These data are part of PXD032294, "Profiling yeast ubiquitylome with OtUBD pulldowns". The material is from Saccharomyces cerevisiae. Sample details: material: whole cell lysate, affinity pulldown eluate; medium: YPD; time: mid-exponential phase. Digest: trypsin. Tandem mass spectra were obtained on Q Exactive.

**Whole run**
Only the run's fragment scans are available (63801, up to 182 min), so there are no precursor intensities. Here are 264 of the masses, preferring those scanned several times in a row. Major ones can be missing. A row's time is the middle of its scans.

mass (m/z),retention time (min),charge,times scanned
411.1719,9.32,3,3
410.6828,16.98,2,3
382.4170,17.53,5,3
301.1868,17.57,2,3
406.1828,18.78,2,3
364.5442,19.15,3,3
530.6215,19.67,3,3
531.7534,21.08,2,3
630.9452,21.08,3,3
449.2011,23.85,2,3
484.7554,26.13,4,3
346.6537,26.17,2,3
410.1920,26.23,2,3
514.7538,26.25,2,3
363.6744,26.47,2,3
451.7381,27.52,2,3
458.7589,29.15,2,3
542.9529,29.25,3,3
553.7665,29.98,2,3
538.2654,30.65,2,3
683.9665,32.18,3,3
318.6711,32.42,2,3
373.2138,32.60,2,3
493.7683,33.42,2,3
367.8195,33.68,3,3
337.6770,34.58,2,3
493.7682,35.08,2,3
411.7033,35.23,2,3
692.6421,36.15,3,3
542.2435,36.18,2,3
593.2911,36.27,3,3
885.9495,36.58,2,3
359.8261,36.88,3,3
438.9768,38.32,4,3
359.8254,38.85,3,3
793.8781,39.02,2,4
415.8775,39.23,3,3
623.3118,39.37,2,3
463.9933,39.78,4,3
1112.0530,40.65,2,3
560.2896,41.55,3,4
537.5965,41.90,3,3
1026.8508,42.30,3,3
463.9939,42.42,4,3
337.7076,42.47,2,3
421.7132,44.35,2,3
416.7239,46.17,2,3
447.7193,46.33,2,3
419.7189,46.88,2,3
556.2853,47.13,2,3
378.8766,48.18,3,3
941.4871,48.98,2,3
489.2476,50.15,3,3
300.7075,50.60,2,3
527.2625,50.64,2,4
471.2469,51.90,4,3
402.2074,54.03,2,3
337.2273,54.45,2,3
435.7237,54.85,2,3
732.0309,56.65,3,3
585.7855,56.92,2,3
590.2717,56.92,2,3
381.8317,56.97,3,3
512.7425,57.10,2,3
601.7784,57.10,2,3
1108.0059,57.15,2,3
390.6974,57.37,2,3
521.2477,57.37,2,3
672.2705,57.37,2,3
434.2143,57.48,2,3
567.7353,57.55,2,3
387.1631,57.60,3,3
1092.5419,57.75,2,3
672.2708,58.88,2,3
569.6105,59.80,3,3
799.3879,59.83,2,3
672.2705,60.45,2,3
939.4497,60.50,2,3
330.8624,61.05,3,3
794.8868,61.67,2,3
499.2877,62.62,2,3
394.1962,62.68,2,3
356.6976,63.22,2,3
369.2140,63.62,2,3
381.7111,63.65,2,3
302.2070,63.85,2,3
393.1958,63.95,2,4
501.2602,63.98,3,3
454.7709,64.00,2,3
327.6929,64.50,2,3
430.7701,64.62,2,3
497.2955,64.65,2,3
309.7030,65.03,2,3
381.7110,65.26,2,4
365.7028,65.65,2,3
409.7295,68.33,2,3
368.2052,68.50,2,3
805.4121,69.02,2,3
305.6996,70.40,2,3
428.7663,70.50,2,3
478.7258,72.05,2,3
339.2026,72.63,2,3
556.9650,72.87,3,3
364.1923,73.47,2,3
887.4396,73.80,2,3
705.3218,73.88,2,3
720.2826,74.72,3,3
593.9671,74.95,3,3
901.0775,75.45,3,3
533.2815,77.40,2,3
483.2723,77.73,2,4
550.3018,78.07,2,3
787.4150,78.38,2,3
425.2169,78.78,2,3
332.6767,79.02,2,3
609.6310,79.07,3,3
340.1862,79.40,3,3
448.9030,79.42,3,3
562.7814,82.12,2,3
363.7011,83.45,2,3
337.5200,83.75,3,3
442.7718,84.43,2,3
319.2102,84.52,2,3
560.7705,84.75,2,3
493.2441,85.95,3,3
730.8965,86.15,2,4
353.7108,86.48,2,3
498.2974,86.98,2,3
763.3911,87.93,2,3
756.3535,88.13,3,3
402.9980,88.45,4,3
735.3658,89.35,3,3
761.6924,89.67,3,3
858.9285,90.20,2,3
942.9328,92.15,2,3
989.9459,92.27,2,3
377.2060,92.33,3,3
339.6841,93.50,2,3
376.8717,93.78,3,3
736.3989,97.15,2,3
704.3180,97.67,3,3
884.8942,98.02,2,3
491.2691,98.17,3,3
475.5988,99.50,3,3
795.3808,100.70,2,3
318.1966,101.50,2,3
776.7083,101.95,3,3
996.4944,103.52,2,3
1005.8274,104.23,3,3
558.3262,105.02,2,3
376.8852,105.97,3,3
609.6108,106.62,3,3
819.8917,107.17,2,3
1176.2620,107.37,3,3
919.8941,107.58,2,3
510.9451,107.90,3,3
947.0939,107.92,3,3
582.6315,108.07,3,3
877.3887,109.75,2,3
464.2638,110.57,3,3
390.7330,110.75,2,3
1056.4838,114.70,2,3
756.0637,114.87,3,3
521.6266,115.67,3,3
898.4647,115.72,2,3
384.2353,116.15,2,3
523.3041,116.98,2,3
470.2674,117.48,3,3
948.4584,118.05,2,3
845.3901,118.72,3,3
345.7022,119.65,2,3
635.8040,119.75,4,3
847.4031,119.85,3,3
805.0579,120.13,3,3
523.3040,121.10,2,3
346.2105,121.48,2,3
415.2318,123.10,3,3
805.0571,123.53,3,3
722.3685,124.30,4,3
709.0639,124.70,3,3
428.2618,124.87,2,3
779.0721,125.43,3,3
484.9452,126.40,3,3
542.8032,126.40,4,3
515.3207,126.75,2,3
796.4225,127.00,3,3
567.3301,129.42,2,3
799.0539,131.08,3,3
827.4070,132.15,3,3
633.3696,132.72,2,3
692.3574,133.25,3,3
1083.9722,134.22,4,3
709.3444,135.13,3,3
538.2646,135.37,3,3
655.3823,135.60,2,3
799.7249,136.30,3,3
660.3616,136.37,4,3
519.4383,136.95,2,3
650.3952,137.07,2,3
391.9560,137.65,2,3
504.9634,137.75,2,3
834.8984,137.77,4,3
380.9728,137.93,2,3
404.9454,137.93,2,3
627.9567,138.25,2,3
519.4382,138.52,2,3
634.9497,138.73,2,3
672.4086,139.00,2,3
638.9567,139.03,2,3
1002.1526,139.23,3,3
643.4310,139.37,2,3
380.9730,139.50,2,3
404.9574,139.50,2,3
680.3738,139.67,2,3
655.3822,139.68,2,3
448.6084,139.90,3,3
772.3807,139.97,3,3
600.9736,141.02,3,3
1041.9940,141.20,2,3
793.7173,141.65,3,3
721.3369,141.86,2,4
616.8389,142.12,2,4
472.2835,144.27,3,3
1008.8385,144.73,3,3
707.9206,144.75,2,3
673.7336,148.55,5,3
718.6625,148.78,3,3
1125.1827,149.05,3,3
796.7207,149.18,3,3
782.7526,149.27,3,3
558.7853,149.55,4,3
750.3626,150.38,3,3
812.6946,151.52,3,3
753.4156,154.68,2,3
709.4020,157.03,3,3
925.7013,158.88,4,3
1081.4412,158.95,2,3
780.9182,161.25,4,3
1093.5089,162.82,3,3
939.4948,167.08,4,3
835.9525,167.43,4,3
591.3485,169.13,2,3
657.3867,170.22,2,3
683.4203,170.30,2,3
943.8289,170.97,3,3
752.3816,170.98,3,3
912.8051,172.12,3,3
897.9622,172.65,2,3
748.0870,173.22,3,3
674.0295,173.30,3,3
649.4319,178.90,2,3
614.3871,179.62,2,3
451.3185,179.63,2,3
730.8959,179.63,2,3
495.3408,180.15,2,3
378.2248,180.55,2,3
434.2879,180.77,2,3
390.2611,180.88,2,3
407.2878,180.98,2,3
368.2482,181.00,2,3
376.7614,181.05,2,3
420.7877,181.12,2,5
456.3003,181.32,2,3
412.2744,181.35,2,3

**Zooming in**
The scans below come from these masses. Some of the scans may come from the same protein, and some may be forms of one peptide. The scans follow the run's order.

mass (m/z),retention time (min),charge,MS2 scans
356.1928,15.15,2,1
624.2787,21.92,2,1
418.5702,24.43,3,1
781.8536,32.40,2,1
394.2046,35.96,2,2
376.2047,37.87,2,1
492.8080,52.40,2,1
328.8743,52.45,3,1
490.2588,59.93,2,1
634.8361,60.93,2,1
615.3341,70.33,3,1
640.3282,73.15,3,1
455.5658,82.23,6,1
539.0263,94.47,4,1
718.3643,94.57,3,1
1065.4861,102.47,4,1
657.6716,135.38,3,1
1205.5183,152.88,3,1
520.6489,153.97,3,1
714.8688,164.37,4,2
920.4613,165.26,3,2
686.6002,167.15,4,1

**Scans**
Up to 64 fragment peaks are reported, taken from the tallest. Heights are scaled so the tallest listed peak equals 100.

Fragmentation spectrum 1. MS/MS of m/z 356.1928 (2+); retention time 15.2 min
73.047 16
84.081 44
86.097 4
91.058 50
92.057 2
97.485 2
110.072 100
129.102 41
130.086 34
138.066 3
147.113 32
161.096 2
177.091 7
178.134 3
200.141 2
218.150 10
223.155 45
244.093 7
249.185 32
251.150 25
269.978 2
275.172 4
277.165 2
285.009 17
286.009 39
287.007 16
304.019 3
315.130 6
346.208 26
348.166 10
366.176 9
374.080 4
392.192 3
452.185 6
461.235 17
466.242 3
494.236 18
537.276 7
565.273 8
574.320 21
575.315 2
Labelled peaks:
mz,ion
147.113,y1
218.150,y2
275.172,y3
346.208,y4
461.235,y5
574.320,y6
251.150,b2
366.176,b3
494.236,b5
565.273,b6
129.102,y1-H2O
130.086,y1-NH3
200.141,y2-H2O
348.166,b3-H2O
223.155,a2
466.242,a5
537.276,a6
244.093,DAG internal
315.130,DAGA internal
84.081,immonium K-NH3
86.097,immonium L/I
110.072,immonium H
Candidate: HIDAGAK
Estimated probability: 0.99
Source protein: Glyceraldehyde-3-phosphate dehydrogenase 3 (TDH3, P00359) (or a close relative)

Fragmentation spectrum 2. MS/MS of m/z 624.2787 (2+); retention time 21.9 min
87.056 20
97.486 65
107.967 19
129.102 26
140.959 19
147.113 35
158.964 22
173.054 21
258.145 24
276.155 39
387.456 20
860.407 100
Labelled peaks:
mz,ion
147.113,y1
276.155,y2
860.407,y8
173.054,b2
129.102,y1-H2O
258.145,y2-H2O
87.056,immonium N
Candidate: GDNTGDQNAVEK
Estimated probability: 0.90
Source protein: tRNA(Thr) (cytosine(32)-N(3))-methyltransferase (ABP140, Q08641)

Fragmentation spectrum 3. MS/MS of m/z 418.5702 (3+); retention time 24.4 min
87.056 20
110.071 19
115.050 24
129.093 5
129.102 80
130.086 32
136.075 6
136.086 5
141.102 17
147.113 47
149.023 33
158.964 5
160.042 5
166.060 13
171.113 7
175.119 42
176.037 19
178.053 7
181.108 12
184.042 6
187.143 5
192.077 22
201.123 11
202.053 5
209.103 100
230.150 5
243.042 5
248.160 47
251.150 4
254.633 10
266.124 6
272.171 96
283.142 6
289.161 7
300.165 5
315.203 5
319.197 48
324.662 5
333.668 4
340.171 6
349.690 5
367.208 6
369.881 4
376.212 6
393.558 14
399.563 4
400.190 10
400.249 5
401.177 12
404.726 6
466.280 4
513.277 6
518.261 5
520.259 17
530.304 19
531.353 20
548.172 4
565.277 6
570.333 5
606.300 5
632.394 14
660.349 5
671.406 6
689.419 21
Labelled peaks:
mz,ion
147.113,y1
248.160,y2
319.197,y3
531.353,y5
632.394,y6
689.419,y7
466.280,y8^2
209.103,b2
266.124,b3
565.277,b5
283.142,b5^2
129.102,y1-H2O
130.086,y1-NH3
230.150,y2-H2O
201.123,y4-NH3^2
671.406,y7-H2O
181.108,a2
87.056,GG-CO internal
115.050,GG internal
171.113,VA internal
272.171,GK[GG]-CO internal
300.165,GK[GG] internal
110.071,immonium H
Candidate: AHGGK[GG]GTIVATK
Estimated probability: 0.90
Source protein: Mannose-1-phosphate guanyltransferase (PSA1, P41940)

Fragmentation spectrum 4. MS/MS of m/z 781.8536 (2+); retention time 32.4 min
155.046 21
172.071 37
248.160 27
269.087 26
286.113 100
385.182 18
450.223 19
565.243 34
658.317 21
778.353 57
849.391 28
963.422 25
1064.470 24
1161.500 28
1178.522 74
Labelled peaks:
mz,ion
248.160,y2
565.243,y5
778.353,y7
849.391,y8
1064.470,y10
1178.522,y11
172.071,b2
286.113,b3
385.182,b4
1161.500,y11-NH3
155.046,b2-NH3
269.087,b3-NH3
Candidate: NGNVNTNANVDDSTK
Estimated probability: 0.99
Source protein: tRNA(Thr) (cytosine(32)-N(3))-methyltransferase (ABP140, Q08641)

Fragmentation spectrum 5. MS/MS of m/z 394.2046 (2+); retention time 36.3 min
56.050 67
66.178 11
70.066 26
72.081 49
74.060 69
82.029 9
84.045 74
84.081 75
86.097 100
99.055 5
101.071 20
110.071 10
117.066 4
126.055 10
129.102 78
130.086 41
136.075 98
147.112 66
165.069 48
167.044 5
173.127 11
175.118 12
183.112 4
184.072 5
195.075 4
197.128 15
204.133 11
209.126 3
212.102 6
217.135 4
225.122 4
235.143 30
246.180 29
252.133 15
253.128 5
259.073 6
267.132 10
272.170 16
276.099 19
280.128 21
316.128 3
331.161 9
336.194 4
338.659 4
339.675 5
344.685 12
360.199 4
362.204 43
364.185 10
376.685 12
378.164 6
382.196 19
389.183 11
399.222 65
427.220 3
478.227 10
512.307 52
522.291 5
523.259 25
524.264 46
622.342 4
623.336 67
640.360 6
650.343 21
Labelled peaks: none
Candidate: unidentified

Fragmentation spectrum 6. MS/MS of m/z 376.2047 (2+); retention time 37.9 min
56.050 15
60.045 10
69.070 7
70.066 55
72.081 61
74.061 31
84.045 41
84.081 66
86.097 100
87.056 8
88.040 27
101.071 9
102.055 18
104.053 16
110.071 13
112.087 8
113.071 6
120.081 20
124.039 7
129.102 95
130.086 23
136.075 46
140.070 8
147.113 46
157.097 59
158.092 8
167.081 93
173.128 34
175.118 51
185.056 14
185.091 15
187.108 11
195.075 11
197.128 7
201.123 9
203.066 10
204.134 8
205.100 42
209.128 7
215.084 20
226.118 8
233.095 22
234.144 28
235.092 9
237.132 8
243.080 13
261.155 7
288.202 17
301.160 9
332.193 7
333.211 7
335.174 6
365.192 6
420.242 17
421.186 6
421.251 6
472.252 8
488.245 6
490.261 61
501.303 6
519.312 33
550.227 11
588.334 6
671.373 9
Labelled peaks:
mz,ion
147.113,y1
234.144,y2
333.211,y3
420.242,y4
519.312,y5
233.095,b2
129.102,y1-H2O
130.086,y1-NH3
501.303,y5-H2O
215.084,b2-H2O
74.061,a1
205.100,a2
60.045,immonium S
72.081,immonium V
84.081,immonium K-NH3
104.053,immonium M
Candidate: TMVSVSK
Estimated probability: 0.99
Source protein: Nonsense-mediated mRNA decay protein 5 (NMD5, P46970)

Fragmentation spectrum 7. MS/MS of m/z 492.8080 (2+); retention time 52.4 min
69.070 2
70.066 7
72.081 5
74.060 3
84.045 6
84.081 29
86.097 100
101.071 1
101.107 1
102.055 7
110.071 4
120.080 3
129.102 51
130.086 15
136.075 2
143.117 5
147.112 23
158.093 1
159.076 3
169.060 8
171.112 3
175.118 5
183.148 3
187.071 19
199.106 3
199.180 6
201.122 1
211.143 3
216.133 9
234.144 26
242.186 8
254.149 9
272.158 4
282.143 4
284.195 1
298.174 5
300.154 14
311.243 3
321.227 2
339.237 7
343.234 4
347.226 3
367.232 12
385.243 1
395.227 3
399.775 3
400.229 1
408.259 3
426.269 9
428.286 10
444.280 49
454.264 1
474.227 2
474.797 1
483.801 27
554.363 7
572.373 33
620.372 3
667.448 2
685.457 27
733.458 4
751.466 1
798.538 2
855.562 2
Labelled peaks:
mz,ion
147.112,y1
234.144,y2
347.226,y3
444.280,y4
572.373,y5
685.457,y6
343.234,y6^2
798.538,y7
399.775,y7^2
855.562,y8
428.286,y8^2
187.071,b2
300.154,b3
751.466,b7
129.102,y1-H2O
130.086,y1-NH3
216.133,y2-H2O
426.269,y4-H2O
554.363,y5-H2O
667.448,y6-H2O
169.060,b2-H2O
282.143,b3-H2O
395.227,b4-H2O
620.372,b6-H2O
733.458,b7-H2O
367.232,b7-H2O^2
102.055,a1
159.076,a2
272.158,a3
483.801,p-H2O^2
143.117,GI-CO internal
171.112,GI internal
183.148,PI-CO internal
201.122,IS internal
211.143,PI internal
242.186,IK internal
284.195,GII internal
298.174,PIS internal
339.237,IKP internal
70.066,immonium P
84.045,immonium E-H2O
84.081,immonium K-NH3
86.097,immonium L/I
101.107,immonium K
Candidate: EGIIKPISK
Estimated probability: 0.99
Source protein: Small ribosomal subunit protein eS25A (RPS25A, Q3E792) (or a close relative)

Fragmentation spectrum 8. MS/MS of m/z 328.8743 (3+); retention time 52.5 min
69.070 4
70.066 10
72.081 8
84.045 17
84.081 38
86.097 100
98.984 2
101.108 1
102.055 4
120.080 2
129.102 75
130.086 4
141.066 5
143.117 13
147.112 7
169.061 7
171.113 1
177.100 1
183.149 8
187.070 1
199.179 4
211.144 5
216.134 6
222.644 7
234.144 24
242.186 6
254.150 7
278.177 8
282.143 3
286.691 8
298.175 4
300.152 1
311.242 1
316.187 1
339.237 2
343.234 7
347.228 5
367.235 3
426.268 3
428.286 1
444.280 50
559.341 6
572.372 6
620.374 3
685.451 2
Same neutral mass as scan 7, at another charge and at about the same time. The peaks in common include that scan's y1, y2, y3, y4, y5, y6, y6^2 and y8^2.
Labelled peaks:
mz,ion
147.112,y1
234.144,y2
347.228,y3
444.280,y4
222.644,y4^2
572.372,y5
286.691,y5^2
685.451,y6
343.234,y6^2
428.286,y8^2
187.070,b2
300.152,b3
129.102,y1-H2O
130.086,y1-NH3
216.134,y2-H2O
426.268,y4-H2O
278.177,y5-NH3^2
169.061,b2-H2O
282.143,b3-H2O
620.374,b6-H2O
367.235,b7-H2O^2
102.055,a1
143.117,GI-CO internal
171.113,GI internal
183.149,PI-CO internal
211.144,PI internal
242.186,IK internal
298.175,PIS internal
339.237,IKP internal
70.066,immonium P
84.045,immonium E-H2O
84.081,immonium K-NH3
86.097,immonium L/I
101.108,immonium K
Candidate: EGIIKPISK
Estimated probability: 0.99
Source protein: Small ribosomal subunit protein eS25A (RPS25A, Q3E792) (or a close relative)

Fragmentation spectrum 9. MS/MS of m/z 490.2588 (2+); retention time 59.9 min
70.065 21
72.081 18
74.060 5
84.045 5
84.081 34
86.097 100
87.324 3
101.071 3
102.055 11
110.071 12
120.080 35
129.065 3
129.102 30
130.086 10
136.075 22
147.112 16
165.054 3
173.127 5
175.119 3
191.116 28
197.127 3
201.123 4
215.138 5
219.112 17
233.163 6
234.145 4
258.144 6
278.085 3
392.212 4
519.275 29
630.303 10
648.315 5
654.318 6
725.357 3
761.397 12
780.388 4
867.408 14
Labelled peaks:
mz,ion
147.112,y1
234.145,y2
519.275,y5
648.315,y6
761.397,y7
219.112,b2
129.102,y1-H2O
130.086,y1-NH3
630.303,y6-H2O
191.116,a2
70.065,immonium P
74.060,immonium T
84.045,immonium E-H2O
84.081,immonium K-NH3
86.097,immonium L/I
102.055,immonium E
120.080,immonium F
Candidate: AFLEPSTSK
Estimated probability: 0.99
Source protein: DOCK-like protein 1 (DCK1, Q06409)

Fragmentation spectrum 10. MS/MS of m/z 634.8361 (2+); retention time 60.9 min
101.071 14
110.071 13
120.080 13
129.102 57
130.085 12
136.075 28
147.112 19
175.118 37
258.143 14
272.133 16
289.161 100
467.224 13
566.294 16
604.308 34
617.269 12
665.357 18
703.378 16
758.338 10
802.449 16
Labelled peaks:
mz,ion
147.112,y1
604.308,y5
703.378,y6
802.449,y7
467.224,b4
566.294,b5
665.357,b6
129.102,y1-H2O
130.085,y1-NH3
258.143,y2-NH3
101.071,immonium Q
110.071,immonium H
Candidate: LSEHVVPTMQK
Estimated probability: 0.90
Source protein: Nonsense-mediated mRNA decay protein 5 (NMD5, P46970)

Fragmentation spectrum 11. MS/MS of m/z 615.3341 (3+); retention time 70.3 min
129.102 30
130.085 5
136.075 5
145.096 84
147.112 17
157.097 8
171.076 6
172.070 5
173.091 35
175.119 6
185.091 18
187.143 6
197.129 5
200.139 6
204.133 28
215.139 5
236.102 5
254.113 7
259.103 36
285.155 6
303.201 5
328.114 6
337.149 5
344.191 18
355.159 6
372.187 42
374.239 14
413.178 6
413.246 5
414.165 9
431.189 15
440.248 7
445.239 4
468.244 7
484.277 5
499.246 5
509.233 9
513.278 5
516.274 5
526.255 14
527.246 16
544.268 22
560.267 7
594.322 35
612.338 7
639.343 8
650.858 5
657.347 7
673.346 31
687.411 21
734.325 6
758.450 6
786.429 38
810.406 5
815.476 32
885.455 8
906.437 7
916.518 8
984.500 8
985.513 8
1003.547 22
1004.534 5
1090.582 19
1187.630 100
Labelled peaks:
mz,ion
147.112,y1
204.133,y2
303.201,y3
374.239,y4
687.411,y6
758.450,y7
815.476,y8
916.518,y9
1003.547,y10
1090.582,y11
1187.630,y12
594.322,y12^2
650.858,y13^2
173.091,b2
431.189,b5
544.268,b6
657.347,b7
129.102,y1-H2O
130.085,y1-NH3
413.178,b5-H2O
414.165,b5-NH3
526.255,b6-H2O
527.246,b6-NH3
639.343,b7-H2O
145.096,a2
516.274,a6
157.097,VG internal
172.070,GN internal
185.091,PS internal
259.103,SGN internal
285.155,GNI internal
372.187,SGNI internal
413.246,K[GG]AV internal
Candidate: TASGNIIPSSTGAAK[GG]AVGK
Estimated probability: 0.90
Source protein: Glyceraldehyde-3-phosphate dehydrogenase 3 (TDH3, P00359) (or a close relative)

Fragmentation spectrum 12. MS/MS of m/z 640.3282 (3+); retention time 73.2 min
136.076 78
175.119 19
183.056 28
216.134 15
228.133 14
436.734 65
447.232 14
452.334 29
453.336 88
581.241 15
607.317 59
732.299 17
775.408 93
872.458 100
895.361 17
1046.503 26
Labelled peaks:
mz,ion
175.119,y1
607.317,y5
775.408,y7
872.458,y8
436.734,y8^2
581.241,b4
1046.503,b9
136.076,immonium Y
Candidate: M[Oxidation]YNRPPVTAPPAPAYTR selected as M+1
Estimated probability: 0.90
Source protein: Uncharacterized membrane protein YLR326W (YLR326W, Q06170)

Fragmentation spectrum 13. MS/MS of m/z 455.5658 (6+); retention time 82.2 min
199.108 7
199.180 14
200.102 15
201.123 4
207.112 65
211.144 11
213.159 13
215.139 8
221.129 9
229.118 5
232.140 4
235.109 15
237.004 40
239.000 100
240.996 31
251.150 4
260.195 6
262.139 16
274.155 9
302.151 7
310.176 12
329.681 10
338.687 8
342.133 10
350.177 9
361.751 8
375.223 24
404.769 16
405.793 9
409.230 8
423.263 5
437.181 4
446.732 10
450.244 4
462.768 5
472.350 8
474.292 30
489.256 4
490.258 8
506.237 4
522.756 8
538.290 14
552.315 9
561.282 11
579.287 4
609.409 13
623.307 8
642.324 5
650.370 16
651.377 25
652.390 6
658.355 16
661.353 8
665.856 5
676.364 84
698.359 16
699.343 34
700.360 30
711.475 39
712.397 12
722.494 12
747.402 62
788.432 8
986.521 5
Labelled peaks:
mz,ion
310.176,y2
423.263,y3
538.290,y4
651.377,y5
788.432,y6
200.102,b2
623.307,b12-NH3^2
Candidate: AQSKPHVGDENVHHYQLHIDLYK
Estimated probability: 0.90
Source protein: Co-chaperone protein SBA1 (SBA1, P28707)

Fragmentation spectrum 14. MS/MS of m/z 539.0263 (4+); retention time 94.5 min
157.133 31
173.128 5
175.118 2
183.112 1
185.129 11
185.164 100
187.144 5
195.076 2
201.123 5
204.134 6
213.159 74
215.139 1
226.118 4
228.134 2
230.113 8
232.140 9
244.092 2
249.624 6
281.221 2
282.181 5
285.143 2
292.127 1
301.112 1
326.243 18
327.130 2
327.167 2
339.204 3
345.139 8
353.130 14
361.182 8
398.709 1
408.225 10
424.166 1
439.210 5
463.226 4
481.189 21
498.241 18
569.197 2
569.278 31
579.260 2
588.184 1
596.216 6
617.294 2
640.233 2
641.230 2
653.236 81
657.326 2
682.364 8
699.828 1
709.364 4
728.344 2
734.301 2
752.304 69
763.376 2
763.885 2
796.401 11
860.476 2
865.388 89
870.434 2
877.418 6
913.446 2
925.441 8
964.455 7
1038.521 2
Labelled peaks:
mz,ion
175.118,y1
232.140,y2
361.182,y3
498.241,y4
249.624,y4^2
569.278,y5
285.143,y5^2
682.364,y6
796.401,y7
398.709,y7^2
925.441,y8
463.226,y8^2
1038.521,y9
763.376,y13^2
870.434,y15^2
185.129,b2
157.133,a2
327.130,TQD-H2O internal
345.139,TQD internal
Candidate: ALTQDVKEETLENIAHEGR
Estimated probability: 0.99
Source protein: tRNA(Thr) (cytosine(32)-N(3))-methyltransferase (ABP140, Q08641)

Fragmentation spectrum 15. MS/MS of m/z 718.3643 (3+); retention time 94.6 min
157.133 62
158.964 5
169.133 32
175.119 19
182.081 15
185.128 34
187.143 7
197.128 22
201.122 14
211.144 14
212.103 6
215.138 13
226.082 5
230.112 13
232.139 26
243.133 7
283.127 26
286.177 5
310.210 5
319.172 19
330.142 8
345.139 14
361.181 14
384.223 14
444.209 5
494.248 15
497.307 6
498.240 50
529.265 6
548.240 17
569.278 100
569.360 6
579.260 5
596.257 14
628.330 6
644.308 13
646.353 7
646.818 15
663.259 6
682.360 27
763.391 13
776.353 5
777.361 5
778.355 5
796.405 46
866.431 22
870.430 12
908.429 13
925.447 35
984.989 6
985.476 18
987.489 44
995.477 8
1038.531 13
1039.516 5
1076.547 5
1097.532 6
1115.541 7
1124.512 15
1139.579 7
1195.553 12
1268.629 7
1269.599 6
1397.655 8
The same neutral mass as scan 14, in a different charge state and at about the same time. Shared peaks include that scan's y4, y5, y6, y7, y8, y9, y13^2 and y15^2.
Labelled peaks:
mz,ion
175.119,y1
232.139,y2
361.181,y3
498.240,y4
569.278,y5
682.360,y6
796.405,y7
925.447,y8
1038.531,y9
1139.579,y10
1268.629,y11
1397.655,y12
763.391,y13^2
870.430,y15^2
984.989,y17^2
185.128,b2
286.177,b3
529.265,b5
628.330,b6
1115.541,b10
908.429,y8-NH3
1097.532,b10-H2O
157.133,a2
187.143,LT-CO internal
197.128,LT-H2O internal
212.103,TQ-H2O internal
215.138,LT internal
230.112,TQ internal
243.133,LE internal
345.139,TQD internal
444.209,TQDV internal
Candidate: ALTQDVKEETLENIAHEGR
Estimated probability: 0.99
Source protein: tRNA(Thr) (cytosine(32)-N(3))-methyltransferase (ABP140, Q08641)

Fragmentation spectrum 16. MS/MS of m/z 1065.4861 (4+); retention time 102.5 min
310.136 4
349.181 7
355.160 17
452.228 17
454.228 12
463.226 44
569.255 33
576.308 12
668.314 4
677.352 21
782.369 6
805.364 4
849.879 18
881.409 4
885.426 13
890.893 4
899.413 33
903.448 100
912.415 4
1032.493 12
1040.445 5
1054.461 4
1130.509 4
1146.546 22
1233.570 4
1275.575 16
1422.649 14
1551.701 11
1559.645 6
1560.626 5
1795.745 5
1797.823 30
Labelled peaks:
mz,ion
349.181,y3
463.226,y4
576.308,y5
677.352,y6
903.448,y8
452.228,y8^2
1032.493,y9
1146.546,y10
1275.575,y11
1422.649,y12
1551.701,y13
849.879,b15^2
1797.823,b16
899.413,b16^2
805.364,b14-H2O^2
890.893,b16-NH3^2
355.160,PQE internal
454.228,VPQE internal
569.255,PQEVD internal
Candidate: SNDETKELHQQESTAVPQEVDVNEEFENEPETINSSR
Estimated probability: 0.90
Source protein: tRNA(Thr) (cytosine(32)-N(3))-methyltransferase (ABP140, Q08641)

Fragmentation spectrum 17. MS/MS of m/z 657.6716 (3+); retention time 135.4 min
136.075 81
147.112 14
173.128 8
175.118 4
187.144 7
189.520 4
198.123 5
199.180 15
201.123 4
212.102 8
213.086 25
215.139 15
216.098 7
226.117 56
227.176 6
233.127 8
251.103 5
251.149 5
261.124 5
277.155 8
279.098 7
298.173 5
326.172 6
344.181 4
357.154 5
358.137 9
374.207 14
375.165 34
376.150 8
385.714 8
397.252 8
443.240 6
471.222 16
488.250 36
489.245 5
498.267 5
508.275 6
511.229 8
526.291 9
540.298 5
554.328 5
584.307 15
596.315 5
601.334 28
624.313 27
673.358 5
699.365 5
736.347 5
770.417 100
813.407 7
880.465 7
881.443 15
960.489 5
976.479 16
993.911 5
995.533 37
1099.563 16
Labelled peaks:
mz,ion
147.112,y1
397.252,y3
526.291,y4
673.358,y5
770.417,y6
385.714,y6^2
995.533,y8
498.267,y8^2
880.465,y14^2
212.102,b2
375.165,b3
488.250,b4
601.334,b5
813.407,b7
976.479,b8
881.443,y7-NH3
357.154,b3-H2O
358.137,b3-NH3
471.222,b4-NH3
584.307,b5-NH3
198.123,PQ-CO internal
199.180,LI-CO internal
213.086,PD internal
226.117,PQ internal
227.176,LI internal
233.127,PY-CO internal
251.103,DY-CO internal
251.149,HL internal
261.124,PY internal
277.155,YL internal
279.098,DY internal
326.172,IPD internal
374.207,PYL internal
376.150,PDY internal
511.229,PFEH internal
624.313,PFEHL internal
699.365,PYLIPD internal
136.075,immonium Y
Candidate: NPYLIPDYPQPFEHLK
Estimated probability: 0.99
Source protein: Pre-rRNA-processing protein IPI1 (IPI1, P38803)

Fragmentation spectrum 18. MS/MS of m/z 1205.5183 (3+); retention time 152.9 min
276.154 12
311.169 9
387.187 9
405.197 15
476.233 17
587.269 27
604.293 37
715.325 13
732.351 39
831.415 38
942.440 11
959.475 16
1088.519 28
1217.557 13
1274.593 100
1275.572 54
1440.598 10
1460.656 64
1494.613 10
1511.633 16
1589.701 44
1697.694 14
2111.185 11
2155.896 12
Labelled peaks:
mz,ion
276.154,y2
405.197,y3
476.233,y4
604.293,y5
732.351,y6
831.415,y7
959.475,y8
1088.519,y9
1217.557,y10
1274.593,y11
1460.656,y12
1589.701,y13
587.269,b5
1440.598,b12
1511.633,b13
387.187,y3-H2O
715.325,y6-NH3
942.440,y8-NH3
311.169,b3-H2O
1494.613,b13-NH3
Candidate: NLTEESDVWDHNAWDNVEWGEEQVQQAEEK
Estimated probability: 0.99
Source protein: tRNA(Thr) (cytosine(32)-N(3))-methyltransferase (ABP140, Q08641)

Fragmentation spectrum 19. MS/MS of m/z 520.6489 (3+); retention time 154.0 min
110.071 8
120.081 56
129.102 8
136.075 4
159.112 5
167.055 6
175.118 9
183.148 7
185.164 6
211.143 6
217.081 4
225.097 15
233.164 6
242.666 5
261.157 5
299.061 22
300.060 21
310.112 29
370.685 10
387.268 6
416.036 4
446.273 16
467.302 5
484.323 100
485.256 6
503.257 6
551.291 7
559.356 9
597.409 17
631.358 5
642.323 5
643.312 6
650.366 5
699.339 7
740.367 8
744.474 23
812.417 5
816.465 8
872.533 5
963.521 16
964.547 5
Labelled peaks:
mz,ion
175.118,y1
387.268,y3
484.323,y4
242.666,y4^2
597.409,y5
744.474,y6
872.533,y7
631.358,y10^2
446.273,b4
559.356,b5
816.465,b7
963.521,b8
467.302,y4-NH3
183.148,LP-CO internal
211.143,LP internal
233.164,FI-CO internal
261.157,FI internal
120.081,immonium F
Candidate: KAVFIEQFLPIVR
Estimated probability: 0.99
Source protein: Pre-rRNA-processing protein IPI1 (IPI1, P38803)

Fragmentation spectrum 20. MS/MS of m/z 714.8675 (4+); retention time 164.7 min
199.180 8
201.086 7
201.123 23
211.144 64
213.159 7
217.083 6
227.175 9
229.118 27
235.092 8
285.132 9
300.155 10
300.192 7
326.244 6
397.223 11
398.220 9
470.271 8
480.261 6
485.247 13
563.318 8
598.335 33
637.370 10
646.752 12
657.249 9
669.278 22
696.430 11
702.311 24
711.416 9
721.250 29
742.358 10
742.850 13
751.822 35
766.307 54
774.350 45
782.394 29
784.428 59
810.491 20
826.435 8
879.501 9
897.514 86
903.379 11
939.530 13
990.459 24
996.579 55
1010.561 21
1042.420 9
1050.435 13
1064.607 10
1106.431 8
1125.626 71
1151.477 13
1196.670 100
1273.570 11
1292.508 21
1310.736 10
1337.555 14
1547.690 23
Labelled peaks:
mz,ion
669.278,y5
903.379,y7
1547.690,y12
774.350,y12^2
300.192,b3
637.370,b6
784.428,b7
897.514,b8
996.579,b9
1125.626,b10
563.318,b10^2
1196.670,b11
879.501,b8-H2O
199.180,LL-CO internal
201.086,EA internal
201.123,LS internal
211.144,IP internal
213.159,VL internal
227.175,LL internal
229.118,VE internal
285.132,HF internal
300.155,VEA internal
326.244,VLL internal
397.223,PIW internal
485.247,LSHF internal
782.394,PIWTFH internal
Candidate: SVLLSHFLVEAIPIWTFHPMC[Methylthio]EKL
Estimated probability: 0.90
Source protein: C-4 methylsterol oxidase ERG25 (ERG25, P53045)

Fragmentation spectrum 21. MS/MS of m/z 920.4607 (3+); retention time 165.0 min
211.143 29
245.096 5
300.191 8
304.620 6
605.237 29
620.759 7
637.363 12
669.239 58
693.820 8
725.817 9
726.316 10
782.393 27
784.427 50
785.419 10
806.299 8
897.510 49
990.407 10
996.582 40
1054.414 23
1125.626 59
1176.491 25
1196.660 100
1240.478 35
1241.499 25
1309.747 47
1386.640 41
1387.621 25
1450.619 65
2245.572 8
Relative to scan 20, this peptide measures about 97.08 Da lighter. Shared peaks include scan 20's b3, b6, b7, b8, b9, b10 and b11. Moved by the same mass, divided by the ion's charge: that scan's y7 to 806.299 (y6 here), y12 to 1450.619 (y11 here), y12^2 to 725.817 (y11^2 here).
Labelled peaks:
mz,ion
669.239,y5
806.299,y6
1054.414,y8
1240.478,y9
1450.619,y11
725.817,y11^2
300.191,b3
637.363,b6
784.427,b7
897.510,b8
996.582,b9
1125.626,b10
1196.660,b11
1309.747,b12
605.237,y5-CH4SO
990.407,y8-CH4SO
1176.491,y9-CH4SO
693.820,y11-CH4SO^2
211.143,IP internal
245.096,PM[Oxidation] internal
782.393,PIWTFH internal
726.316,y11^2 isotope
Candidate: SVLLSHFLVEAIPIWTFHPM[Oxidation]C[Methylthio]EK
Estimated probability: 0.99
Source protein: C-4 methylsterol oxidase ERG25 (ERG25, P53045)

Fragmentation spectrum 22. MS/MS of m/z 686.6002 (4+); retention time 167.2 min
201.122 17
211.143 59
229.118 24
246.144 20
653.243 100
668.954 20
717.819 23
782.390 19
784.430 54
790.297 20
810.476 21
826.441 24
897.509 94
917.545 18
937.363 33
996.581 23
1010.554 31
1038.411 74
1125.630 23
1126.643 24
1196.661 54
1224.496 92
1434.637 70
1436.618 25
Relative to scan 21, this peptide measures about 15.99 Da lighter. The peaks in common include scan 21's b7, b8, b9, b10 and b11. Shifted by that mass: that scan's y5 to 653.243, y6 to 790.297, y8 to 1038.411, y9 to 1224.496, y11 to 1434.637.
Labelled peaks:
mz,ion
653.243,y5
790.297,y6
937.363,y7
1038.411,y8
1224.496,y9
1434.637,y11
717.819,y11^2
784.430,b7
897.509,b8
996.581,b9
1125.630,b10
1196.661,b11
201.122,LS internal
211.143,IP internal
229.118,VE internal
782.390,PIWTFH internal
Candidate: SVLLSHFLVEAIPIWTFHPMC[Methylthio]EK
Estimated probability: 0.99
Source protein: C-4 methylsterol oxidase ERG25 (ERG25, P53045)

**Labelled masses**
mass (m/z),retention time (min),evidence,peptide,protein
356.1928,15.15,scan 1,HIDAGAK,TDH3 (or a close relative)
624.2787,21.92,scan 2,GDNTGDQNAVEK,ABP140
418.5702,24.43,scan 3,AHGGK[GG]GTIVATK,PSA1
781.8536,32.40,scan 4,NGNVNTNANVDDSTK,ABP140
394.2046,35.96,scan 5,unknown,-
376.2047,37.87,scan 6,TMVSVSK,NMD5
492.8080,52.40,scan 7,EGIIKPISK,RPS25A (or a close relative)
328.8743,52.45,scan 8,EGIIKPISK,RPS25A (or a close relative)
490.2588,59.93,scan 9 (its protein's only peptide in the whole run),AFLEPSTSK,DCK1 (rests on one peptide)
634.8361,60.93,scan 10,LSEHVVPTMQK,NMD5
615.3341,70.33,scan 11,TASGNIIPSSTGAAK[GG]AVGK,TDH3 (or a close relative)
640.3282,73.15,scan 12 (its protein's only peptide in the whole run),M[Oxidation]YNRPPVTAPPAPAYTR selected as M+1,YLR326W (rests on one peptide)
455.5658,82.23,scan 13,AQSKPHVGDENVHHYQLHIDLYK,SBA1
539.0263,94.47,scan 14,ALTQDVKEETLENIAHEGR,ABP140
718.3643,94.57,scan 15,ALTQDVKEETLENIAHEGR,ABP140
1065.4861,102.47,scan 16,SNDETKELHQQESTAVPQEVDVNEEFENEPETINSSR,ABP140
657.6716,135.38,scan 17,NPYLIPDYPQPFEHLK,IPI1
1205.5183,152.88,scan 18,NLTEESDVWDHNAWDNVEWGEEQVQQAEEK,ABP140
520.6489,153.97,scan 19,KAVFIEQFLPIVR,IPI1
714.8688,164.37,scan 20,SVLLSHFLVEAIPIWTFHPMC[Methylthio]EKL,ERG25
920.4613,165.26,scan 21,SVLLSHFLVEAIPIWTFHPM[Oxidation]C[Methylthio]EK,ERG25
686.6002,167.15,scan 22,SVLLSHFLVEAIPIWTFHPMC[Methylthio]EK,ERG25

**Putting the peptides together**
- Scans 1 and 11: 2 peptides of Glyceraldehyde-3-phosphate dehydrogenase 3 (TDH3, P00359). These scans cover residues 109-115 and 199-217 of its 332 residues. Each could also come from a close relative.
- Scans 2, 4, 14, 15, 16 and 18: 5 peptides of tRNA(Thr) (cytosine(32)-N(3))-methyltransferase (ABP140, Q08641). These scans cover residues 33-69, 230-244, 290-320 and 345-374 of its 628 residues.
- Scans 6 and 10: 2 peptides of Nonsense-mediated mRNA decay protein 5 (NMD5, P46970). These scans cover residues 101-107 and 560-570 of its 1048 residues.
- Scans 17 and 19: 2 peptides of Pre-rRNA-processing protein IPI1 (IPI1, P38803). These scans cover residues 246-261 and 293-305 of its 334 residues.
- Scans 20, 21 and 22: 2 peptides of C-4 methylsterol oxidase ERG25 (ERG25, P53045). These scans cover residues 104-127 of its 309 residues.